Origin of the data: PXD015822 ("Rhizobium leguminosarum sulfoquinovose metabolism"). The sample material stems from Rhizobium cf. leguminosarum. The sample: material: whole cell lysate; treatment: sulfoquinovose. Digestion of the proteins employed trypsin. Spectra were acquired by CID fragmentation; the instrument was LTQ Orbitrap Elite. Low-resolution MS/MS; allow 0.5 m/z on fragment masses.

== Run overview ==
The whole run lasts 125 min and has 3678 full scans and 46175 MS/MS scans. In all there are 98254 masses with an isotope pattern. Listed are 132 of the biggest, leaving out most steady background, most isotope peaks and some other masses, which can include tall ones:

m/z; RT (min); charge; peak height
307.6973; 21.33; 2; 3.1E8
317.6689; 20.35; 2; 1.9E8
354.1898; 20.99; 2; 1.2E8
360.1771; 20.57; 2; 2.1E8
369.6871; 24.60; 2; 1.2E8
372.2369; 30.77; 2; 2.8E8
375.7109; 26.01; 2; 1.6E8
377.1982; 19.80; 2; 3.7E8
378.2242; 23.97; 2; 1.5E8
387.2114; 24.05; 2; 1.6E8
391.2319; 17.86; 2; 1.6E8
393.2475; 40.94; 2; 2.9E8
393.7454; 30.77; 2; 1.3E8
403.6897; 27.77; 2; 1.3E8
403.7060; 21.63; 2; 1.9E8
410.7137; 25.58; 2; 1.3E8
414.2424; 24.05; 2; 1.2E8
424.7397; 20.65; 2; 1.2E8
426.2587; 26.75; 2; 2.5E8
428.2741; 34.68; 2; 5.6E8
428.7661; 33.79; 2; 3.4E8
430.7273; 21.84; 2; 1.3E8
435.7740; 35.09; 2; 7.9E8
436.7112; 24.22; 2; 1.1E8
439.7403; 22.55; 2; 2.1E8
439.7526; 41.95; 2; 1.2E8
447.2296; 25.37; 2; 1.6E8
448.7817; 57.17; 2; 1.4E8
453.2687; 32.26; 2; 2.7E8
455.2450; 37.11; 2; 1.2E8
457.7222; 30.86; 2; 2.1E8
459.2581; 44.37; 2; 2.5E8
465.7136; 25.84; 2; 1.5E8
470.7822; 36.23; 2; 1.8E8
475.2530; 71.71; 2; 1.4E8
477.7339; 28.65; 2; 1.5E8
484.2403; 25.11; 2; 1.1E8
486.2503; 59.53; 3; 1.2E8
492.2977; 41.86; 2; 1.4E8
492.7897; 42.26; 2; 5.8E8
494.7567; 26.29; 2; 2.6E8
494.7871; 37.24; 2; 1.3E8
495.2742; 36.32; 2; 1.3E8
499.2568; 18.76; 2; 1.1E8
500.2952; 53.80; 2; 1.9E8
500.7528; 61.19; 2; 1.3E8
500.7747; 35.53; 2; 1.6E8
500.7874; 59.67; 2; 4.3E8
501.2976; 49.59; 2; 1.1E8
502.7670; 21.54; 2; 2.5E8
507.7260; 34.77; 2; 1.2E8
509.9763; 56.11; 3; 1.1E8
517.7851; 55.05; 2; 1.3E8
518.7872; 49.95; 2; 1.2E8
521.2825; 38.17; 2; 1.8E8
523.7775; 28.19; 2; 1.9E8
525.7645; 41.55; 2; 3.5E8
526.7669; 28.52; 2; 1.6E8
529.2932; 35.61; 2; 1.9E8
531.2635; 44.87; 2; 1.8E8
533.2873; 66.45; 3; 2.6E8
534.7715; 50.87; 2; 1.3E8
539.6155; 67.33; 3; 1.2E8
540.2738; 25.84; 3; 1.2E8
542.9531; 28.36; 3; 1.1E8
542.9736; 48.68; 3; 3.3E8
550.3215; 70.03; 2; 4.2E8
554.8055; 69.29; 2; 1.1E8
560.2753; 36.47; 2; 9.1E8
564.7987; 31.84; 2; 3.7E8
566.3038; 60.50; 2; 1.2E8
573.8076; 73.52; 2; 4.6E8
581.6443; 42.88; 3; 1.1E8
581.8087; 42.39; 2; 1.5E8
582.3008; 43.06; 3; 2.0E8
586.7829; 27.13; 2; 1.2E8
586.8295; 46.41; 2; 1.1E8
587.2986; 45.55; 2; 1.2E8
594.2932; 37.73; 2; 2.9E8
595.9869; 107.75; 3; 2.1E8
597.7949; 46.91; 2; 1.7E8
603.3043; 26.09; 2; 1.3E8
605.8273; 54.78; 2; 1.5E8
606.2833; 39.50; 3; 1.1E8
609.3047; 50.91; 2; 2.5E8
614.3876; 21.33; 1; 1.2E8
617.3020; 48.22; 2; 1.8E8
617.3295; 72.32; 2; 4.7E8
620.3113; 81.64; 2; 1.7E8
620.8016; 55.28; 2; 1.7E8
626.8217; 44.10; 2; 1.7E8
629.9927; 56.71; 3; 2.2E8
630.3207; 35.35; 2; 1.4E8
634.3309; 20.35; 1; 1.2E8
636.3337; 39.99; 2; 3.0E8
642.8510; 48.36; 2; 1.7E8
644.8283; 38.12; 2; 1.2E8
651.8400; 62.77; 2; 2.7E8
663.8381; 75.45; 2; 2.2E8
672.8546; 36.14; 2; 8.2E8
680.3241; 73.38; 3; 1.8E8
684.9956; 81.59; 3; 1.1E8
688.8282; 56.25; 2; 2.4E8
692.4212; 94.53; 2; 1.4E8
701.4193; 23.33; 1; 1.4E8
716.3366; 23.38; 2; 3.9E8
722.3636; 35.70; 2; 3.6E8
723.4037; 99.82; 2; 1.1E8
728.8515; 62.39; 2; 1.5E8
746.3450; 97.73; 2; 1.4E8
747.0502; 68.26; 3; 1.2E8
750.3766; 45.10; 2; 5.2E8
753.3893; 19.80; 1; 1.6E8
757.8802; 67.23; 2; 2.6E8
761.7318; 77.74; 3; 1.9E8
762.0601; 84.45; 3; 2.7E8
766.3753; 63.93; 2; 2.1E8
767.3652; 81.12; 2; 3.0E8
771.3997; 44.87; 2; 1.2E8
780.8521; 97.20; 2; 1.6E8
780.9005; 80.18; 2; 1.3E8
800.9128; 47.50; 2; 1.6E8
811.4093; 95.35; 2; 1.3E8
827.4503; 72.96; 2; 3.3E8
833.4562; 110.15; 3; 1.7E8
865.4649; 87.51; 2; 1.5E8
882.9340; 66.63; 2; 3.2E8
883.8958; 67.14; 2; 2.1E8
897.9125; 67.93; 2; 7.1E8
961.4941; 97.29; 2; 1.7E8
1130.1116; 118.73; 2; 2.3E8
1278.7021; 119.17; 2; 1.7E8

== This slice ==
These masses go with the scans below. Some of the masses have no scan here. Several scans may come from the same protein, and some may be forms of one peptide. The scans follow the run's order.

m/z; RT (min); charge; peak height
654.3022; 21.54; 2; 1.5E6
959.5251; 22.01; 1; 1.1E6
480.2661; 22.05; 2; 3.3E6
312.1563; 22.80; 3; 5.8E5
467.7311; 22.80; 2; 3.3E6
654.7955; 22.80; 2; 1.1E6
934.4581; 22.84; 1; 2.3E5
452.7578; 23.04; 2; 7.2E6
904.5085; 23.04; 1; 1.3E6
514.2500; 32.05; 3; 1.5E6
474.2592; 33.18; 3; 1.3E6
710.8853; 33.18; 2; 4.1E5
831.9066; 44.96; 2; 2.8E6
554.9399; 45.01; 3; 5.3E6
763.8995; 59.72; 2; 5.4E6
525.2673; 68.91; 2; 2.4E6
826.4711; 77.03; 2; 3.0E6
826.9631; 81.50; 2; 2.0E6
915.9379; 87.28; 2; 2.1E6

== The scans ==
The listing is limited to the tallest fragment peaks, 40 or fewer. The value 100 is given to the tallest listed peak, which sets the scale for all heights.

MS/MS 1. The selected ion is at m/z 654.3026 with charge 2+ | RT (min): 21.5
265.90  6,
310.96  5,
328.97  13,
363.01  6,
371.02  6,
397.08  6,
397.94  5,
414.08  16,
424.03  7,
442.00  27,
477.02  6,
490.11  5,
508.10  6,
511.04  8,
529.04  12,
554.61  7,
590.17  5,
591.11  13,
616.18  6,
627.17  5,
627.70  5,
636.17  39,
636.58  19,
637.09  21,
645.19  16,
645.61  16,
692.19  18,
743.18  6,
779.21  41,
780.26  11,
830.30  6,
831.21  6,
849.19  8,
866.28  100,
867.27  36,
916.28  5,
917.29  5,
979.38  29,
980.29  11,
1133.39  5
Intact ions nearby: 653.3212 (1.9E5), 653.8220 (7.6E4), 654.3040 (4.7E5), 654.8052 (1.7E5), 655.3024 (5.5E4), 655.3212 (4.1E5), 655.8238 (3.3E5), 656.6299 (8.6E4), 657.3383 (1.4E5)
Proposed peptide: AGAEISSTNNGMR
Confidence in the match: 0.99
Other possibilities: none in contention
Fragment matches: 866.28 = y8+, 779.21 = y7+, 867.27 = y8+ isotope, 979.38 = y9+, 442.00 = b5+, 692.19 = y6+, 414.08 = a5+, 645.19 = p-H2O++, 328.97 = b4+, 591.11 = y5+, 529.04 = b6+, 980.29 = y9+ isotope, 780.26 = y7+ isotope, 511.04 = b6-H2O+, 849.19 = y8-NH3+, 424.03 = b5-H2O+, 554.61 = y10++, 363.01 = y3+, 477.02 = y4+, 831.21 = b9+, 616.18 = b7+, 310.96 = b4-H2O+, 590.17 = y11++, 490.11 = y9++, 1133.39 = b12+

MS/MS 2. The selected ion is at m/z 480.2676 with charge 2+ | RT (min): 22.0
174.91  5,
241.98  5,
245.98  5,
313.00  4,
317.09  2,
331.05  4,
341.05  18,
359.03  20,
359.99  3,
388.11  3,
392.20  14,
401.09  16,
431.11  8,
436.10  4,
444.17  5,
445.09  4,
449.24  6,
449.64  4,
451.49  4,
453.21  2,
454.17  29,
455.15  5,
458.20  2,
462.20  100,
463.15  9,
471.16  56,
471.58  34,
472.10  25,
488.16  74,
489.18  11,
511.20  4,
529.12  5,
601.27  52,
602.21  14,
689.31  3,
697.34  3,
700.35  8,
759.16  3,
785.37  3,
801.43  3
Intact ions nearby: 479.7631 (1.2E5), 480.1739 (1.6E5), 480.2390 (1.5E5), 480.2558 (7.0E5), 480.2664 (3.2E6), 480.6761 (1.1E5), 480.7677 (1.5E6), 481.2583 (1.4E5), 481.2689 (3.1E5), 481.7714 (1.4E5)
Proposed peptide: GTTVIGNAAR
Confidence in the match: 0.99
Other possibilities: none in contention
Fragment matches: 488.16 = y5+, 471.16 = p-H2O++, 601.27 = y6+, 454.17 = b5-H2O+, 359.03 = b4+, 341.05 = b4-H2O+, 401.09 = y8++, 392.20 = y8-H2O++, 602.21 = y6+ isotope, 489.18 = y5+ isotope, 700.35 = y7+, 431.11 = y4+, 455.15 = b5-H2O+ isotope, 245.98 = y2+, 241.98 = b3-H2O+, 529.12 = b6+, 444.17 = a5+, 174.91 = y1+, 331.05 = a4+, 511.20 = b6-H2O+, 801.43 = y8+, 785.37 = b9+, 359.99 = b4+ isotope, 317.09 = y3+

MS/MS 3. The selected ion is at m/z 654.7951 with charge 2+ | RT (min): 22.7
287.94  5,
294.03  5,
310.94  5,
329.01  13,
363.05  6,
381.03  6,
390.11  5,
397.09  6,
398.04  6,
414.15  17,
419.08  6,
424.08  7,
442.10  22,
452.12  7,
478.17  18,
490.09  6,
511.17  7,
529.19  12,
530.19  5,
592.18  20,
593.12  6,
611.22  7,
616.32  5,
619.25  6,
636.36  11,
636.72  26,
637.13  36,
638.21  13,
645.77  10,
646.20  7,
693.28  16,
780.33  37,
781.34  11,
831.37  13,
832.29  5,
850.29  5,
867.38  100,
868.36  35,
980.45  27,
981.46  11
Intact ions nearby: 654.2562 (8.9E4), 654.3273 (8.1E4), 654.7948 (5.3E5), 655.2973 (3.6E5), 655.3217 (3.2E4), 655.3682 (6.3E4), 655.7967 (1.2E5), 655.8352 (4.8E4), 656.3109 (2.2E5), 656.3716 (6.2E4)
Against scan 1, the neutral mass is about 0.99 Da heavier. Recurring here: scan 1's b4+, b5+, b6+, b7+, b9+ and y3+.
Proposed peptide: AGAEISSTNN(deam)GMR
Confidence in the match: 0.95
Other possibilities: none in contention
Fragment matches: 867.38 = y8+, 780.33 = y7+, 868.36 = y8+ isotope, 980.45 = y9+, 442.10 = b5+, 592.18 = y5+, 478.17 = y4+, 414.15 = a5+, 693.28 = y6+, 831.37 = b9+, 329.01 = b4+, 529.19 = b6+, 781.34 = y7+ isotope, 981.46 = y9+ isotope, 645.77 = p-H2O++, 424.08 = b5-H2O+, 511.17 = b6-H2O+, 619.25 = y12++, 363.05 = y3+, 593.12 = y5+ isotope, 850.29 = y8-NH3+, 832.29 = b9+ isotope, 616.32 = b7+, 530.19 = b6+ isotope

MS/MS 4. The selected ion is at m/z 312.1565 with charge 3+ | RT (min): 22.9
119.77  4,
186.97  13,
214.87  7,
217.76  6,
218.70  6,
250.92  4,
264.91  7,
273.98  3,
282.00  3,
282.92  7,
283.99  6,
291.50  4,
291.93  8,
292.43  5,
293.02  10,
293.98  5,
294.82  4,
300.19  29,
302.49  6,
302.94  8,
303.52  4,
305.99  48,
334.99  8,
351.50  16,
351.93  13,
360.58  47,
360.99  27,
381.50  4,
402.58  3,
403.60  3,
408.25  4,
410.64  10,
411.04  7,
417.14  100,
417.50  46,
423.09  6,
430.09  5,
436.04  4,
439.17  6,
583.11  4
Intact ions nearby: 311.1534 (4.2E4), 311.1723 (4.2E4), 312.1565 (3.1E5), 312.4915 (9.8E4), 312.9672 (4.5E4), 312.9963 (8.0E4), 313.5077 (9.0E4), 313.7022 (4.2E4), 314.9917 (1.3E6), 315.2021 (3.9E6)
Proposed peptide: TIHFTC(cam)R
Confidence in the match: 0.99
Other possibilities: none in contention
Fragment matches: 417.14 = y6++, 305.99 = p-H2O+++, 360.58 = y5++, 351.50 = y5-H2O++, 351.93 = b3+, 186.97 = a2+, 334.99 = y2+, 214.87 = b2+, 436.04 = y3+, 119.77 = Imm-F, 583.11 = y4+

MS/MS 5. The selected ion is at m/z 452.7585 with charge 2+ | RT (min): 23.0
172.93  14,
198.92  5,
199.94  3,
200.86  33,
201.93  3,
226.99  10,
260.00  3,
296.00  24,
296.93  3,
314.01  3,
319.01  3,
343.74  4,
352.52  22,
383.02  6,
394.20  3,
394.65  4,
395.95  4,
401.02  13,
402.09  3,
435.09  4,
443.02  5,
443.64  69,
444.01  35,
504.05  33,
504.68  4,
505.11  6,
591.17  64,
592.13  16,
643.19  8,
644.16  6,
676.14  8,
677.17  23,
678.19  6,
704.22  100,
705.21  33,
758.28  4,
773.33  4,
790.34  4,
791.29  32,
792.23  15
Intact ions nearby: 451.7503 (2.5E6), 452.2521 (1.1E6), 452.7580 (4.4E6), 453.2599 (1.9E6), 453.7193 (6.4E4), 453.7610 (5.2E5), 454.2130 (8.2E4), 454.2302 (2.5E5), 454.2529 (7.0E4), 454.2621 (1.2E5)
Proposed peptide: ISLSGQTAK
Confidence in the match: 0.99
Other possibilities: none in contention
Fragment matches: 704.22 = y7+, 443.64 = p-H2O++, 591.17 = y6+, 705.21 = y7+ isotope, 200.86 = b2+, 504.05 = y5+, 791.29 = y8+, 296.00 = b3-H2O+, 352.52 = y7++, 592.13 = y6+ isotope, 792.23 = y8+ isotope, 172.93 = a2+, 401.02 = b4+, 383.02 = b4-H2O+, 773.33 = y8-H2O+, 758.28 = b8+, 319.01 = y3+, 314.01 = b3+, 402.09 = b4+ isotope

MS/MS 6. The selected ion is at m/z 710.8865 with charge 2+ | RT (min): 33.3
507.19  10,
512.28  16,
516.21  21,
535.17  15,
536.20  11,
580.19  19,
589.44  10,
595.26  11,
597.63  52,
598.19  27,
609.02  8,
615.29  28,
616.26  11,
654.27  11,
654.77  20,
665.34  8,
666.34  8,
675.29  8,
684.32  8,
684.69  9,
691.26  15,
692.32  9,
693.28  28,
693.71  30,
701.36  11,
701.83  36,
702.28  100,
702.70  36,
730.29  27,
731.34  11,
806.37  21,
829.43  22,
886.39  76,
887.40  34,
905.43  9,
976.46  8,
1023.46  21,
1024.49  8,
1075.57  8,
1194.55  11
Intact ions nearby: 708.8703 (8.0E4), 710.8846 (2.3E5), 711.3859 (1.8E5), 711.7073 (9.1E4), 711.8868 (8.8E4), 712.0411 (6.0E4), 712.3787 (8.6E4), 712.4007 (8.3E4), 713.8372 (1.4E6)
Proposed peptide: ILGNHGVDVAVNGR
Confidence in the match: 0.99
Other possibilities: none in contention
Fragment matches: 702.28 = p-H2O++, 886.39 = y9+, 597.63 = y12++, 887.40 = y9+ isotope, 615.29 = y6+, 730.29 = y7+, 829.43 = y8+, 1023.46 = y10+, 806.37 = b8+, 516.21 = y5+, 512.28 = y10++, 691.26 = b7+, 535.17 = b5+, 595.26 = b12++, 654.27 = y13++, 1194.55 = y12+, 616.26 = y6+ isotope, 731.34 = y7+ isotope, 507.19 = a5+, 905.43 = b9+, 1075.57 = b11+, 976.46 = b10+, 1024.49 = y10+ isotope

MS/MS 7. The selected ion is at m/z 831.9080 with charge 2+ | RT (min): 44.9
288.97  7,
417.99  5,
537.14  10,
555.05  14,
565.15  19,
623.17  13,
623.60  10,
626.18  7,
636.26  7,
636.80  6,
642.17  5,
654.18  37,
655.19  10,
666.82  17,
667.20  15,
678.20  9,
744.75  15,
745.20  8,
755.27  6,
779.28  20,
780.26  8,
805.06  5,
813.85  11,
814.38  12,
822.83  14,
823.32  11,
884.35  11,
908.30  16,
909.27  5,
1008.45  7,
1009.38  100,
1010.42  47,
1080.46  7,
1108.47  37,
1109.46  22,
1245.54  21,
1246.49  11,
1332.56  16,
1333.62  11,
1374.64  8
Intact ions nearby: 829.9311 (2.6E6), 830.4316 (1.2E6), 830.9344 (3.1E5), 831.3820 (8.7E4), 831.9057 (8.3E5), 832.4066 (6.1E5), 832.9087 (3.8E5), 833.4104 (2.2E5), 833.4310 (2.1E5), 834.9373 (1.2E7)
Proposed peptide: SSGVSHVTETIFENR
Confidence in the match: 0.99
Other possibilities: none in contention
Fragment matches: 1009.38 = y8+, 1010.42 = y8+ isotope, 654.18 = b7+, 1108.47 = y9+, 1109.46 = y9+ isotope, 1245.54 = y10+ or b12+, 779.28 = y6+, 565.15 = y4+, 666.82 = y11++, 908.30 = y7+, 1332.56 = y11+, 744.75 = y13++ or b14++, 822.83 = p-H2O++, 555.05 = b6+, 623.17 = y10++ or b12++, 1333.62 = y11+ isotope, 884.35 = b9+, 537.14 = b6-H2O+, 655.19 = b7+ isotope, 678.20 = y5+, 780.26 = y6+ isotope, 1374.64 = b13+, 636.26 = b7-H2O+, 288.97 = y2+, 1080.46 = b11-H2O+, 626.18 = a7+, 755.27 = b8+, 909.27 = y7+ isotope

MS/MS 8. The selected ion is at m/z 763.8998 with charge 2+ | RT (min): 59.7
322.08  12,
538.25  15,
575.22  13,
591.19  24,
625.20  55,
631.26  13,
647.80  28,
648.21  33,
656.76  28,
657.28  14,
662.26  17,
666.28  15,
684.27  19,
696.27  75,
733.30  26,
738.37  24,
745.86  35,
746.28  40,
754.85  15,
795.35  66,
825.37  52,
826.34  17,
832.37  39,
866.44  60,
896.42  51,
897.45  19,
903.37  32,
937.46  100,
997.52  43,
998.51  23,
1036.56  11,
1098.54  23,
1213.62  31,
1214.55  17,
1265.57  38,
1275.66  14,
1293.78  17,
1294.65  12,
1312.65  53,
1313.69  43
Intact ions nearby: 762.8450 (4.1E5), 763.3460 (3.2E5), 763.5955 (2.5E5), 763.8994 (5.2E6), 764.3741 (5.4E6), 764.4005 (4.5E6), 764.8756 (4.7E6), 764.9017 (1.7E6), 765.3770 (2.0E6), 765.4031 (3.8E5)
Proposed peptide: TIVDTTASYELVSK
Confidence in the match: 0.99
Other possibilities: none in contention
Fragment matches: 1312.65 = y12+, 825.37 = y7+, 896.42 = y8+, 1313.69 = y12+ isotope, 997.52 = y9+, 1213.62 = y11+, 647.80 = y12-H2O++, 656.76 = y12++, 738.37 = y6+, 998.51 = y9+ isotope, 1098.54 = y10+, 684.27 = b7-H2O+, 897.45 = y8+ isotope, 826.34 = y7+ isotope, 1293.78 = b12+, 1214.55 = y11+ isotope, 754.85 = p-H2O++, 1275.66 = b12-H2O+, 631.26 = b6+, 575.22 = y5+

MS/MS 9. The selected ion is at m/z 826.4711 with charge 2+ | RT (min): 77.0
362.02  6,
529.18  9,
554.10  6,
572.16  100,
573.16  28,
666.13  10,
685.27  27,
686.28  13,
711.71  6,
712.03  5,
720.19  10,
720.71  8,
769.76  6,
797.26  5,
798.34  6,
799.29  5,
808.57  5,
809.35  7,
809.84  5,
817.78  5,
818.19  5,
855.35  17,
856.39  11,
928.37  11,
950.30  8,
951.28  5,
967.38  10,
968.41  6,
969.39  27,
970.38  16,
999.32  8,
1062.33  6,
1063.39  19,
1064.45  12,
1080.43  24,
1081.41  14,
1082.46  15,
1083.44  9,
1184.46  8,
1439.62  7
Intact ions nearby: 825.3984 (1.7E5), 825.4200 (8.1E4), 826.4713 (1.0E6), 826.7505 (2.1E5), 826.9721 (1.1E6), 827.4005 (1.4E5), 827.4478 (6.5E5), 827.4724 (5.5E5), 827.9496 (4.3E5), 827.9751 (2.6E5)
Proposed peptide: IVGGNELNGIIPISGAK
Confidence in the match: 0.99
Other possibilities: none in contention
Fragment matches: 572.16 = y6+, 573.16 = y6+ isotope, 969.39 = y10+, 685.27 = y7+, 1080.43 = b11+, 1063.39 = b11-NH3+, 855.35 = y9+, 970.38 = y10+ isotope, 1082.46 = y11+, 1081.41 = b11+ isotope, 686.28 = y7+ isotope, 856.39 = y9+ isotope, 720.19 = y15++, 967.38 = b10+, 666.13 = b7-NH3+, 1083.44 = y11+ isotope, 950.30 = b10-NH3+, 1439.62 = y15+, 362.02 = y4+, 968.41 = b10+ isotope, 769.76 = y16++, 798.34 = y8+, 1062.33 = b11-H2O+, 554.10 = y6-H2O+, 951.28 = b10-NH3+ isotope, 797.26 = b8+

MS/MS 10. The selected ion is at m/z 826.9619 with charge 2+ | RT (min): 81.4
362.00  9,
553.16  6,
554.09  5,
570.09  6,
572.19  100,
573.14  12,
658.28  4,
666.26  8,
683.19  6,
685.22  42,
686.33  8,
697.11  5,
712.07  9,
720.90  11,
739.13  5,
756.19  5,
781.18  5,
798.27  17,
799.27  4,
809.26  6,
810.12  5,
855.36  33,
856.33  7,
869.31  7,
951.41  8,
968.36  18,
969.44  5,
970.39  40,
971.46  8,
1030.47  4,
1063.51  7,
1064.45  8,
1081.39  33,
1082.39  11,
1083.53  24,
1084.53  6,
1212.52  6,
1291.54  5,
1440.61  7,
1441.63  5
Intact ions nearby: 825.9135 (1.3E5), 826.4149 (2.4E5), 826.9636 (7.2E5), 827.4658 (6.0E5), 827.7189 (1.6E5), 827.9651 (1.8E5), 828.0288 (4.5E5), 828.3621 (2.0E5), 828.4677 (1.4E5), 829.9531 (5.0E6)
Relative to scan 9, the neutral mass is about 0.98 Da heavier. Recurring here: scan 9's y4+, y6+, y7+ and y9+.
Proposed peptide: IVGGNELN(deam)GIIPISGAK
Confidence in the match: 0.95
Other possibilities: none in contention
Fragment matches: 572.19 = y6+, 685.22 = y7+, 970.39 = y10+, 855.36 = y9+, 1081.39 = b11+, 1083.53 = y11+, 968.36 = b10+, 798.27 = b8+ or y8+, 573.14 = y6+ isotope, 720.90 = y15++, 1082.39 = b11+ isotope, 362.00 = y4+, 1064.45 = b11-NH3+, 666.26 = b7-NH3+, 951.41 = b10-NH3+, 686.33 = y7+ isotope, 971.46 = y10+ isotope, 856.33 = y9+ isotope, 1440.61 = y15+, 1063.51 = b11-H2O+, 1212.52 = y12+, 683.19 = b7+, 570.09 = b6+, 553.16 = b6-NH3+, 1084.53 = y11+ isotope, 1291.54 = b13+, 969.44 = b10+ isotope, 781.18 = b8-NH3+, 1441.63 = y15+ isotope

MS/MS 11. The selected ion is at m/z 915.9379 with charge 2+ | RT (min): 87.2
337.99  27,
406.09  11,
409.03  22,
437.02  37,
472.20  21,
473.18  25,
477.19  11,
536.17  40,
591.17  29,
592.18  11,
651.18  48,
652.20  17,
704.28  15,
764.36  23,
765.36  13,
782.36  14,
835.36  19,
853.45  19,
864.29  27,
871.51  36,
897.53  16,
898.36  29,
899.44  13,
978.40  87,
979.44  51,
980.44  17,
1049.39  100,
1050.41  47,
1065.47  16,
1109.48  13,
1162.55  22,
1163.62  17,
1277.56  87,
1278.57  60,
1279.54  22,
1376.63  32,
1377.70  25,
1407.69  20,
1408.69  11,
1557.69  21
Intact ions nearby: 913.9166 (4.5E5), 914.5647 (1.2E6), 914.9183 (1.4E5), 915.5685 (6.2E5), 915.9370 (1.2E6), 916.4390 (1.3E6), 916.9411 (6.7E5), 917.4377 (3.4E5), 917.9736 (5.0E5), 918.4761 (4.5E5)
Proposed peptide: EPEVVDLANC(cam)LNAMGAK
Confidence in the match: 0.99
Other possibilities: none in contention
Fragment matches: 1049.39 = y10+, 978.40 = y9+, 1277.56 = y12+, 1278.57 = y12+ isotope, 979.44 = y9+ isotope, 651.18 = b6-H2O+, 1050.41 = y10+ isotope, 536.17 = b5-H2O+, 437.02 = b4-H2O+, 1376.63 = y13+, 591.17 = y6+, 337.99 = b3-H2O+, 864.29 = y8+, 1377.70 = y13+ isotope, 764.36 = b7-H2O+, 1162.55 = y11+, 1407.69 = b13-H2O+, 835.36 = b8-H2O+, 853.45 = b8+, 1163.62 = y11+ isotope, 652.20 = b6-H2O+ isotope, 704.28 = y7+, 782.36 = b7+, 765.36 = b7-H2O+ isotope, 1109.48 = b10-H2O+, 406.09 = y4+, 1408.69 = b13-H2O+ isotope, 477.19 = y5+, 592.18 = y6+ isotope

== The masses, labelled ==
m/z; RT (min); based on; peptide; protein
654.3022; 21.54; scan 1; AGAEISSTNNGMR; murA
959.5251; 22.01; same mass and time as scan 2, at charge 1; GTTVIGNAAR; murA
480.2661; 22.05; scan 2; GTTVIGNAAR; murA
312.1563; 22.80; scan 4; TIHFTC(cam)R; murA
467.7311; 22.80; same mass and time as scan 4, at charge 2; TIHFTC(cam)R; murA
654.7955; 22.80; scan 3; AGAEISSTNN(deam)GMR; murA
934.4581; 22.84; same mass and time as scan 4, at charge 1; TIHFTC(cam)R; murA
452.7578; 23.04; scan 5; ISLSGQTAK; murA
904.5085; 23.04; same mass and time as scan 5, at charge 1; ISLSGQTAK; murA
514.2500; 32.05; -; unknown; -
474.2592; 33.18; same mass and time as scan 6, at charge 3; ILGNHGVDVAVNGR; murA
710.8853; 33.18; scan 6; ILGNHGVDVAVNGR; murA
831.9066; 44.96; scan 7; SSGVSHVTETIFENR; murA
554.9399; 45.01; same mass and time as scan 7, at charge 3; SSGVSHVTETIFENR; murA
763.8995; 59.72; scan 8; TIVDTTASYELVSK; murA
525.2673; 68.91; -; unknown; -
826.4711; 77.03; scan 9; IVGGNELNGIIPISGAK; murA
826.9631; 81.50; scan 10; IVGGNELN(deam)GIIPISGAK; murA
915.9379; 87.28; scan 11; EPEVVDLANC(cam)LNAMGAK; murA

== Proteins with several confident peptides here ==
- Scans 1, 2, 3, 4, 5, 6, 7, 8, 9, 10 and 11: 9 peptides of UDP-N-acetylglucosamine 1-carboxyvinyltransferase (murA, A0A154IHC4, Rhizobium leguminosarum). These scans cover residues 6-22, 56-69, 80-100, 190-216, 281-293, 329-343 and 357-365 of its 430 residues.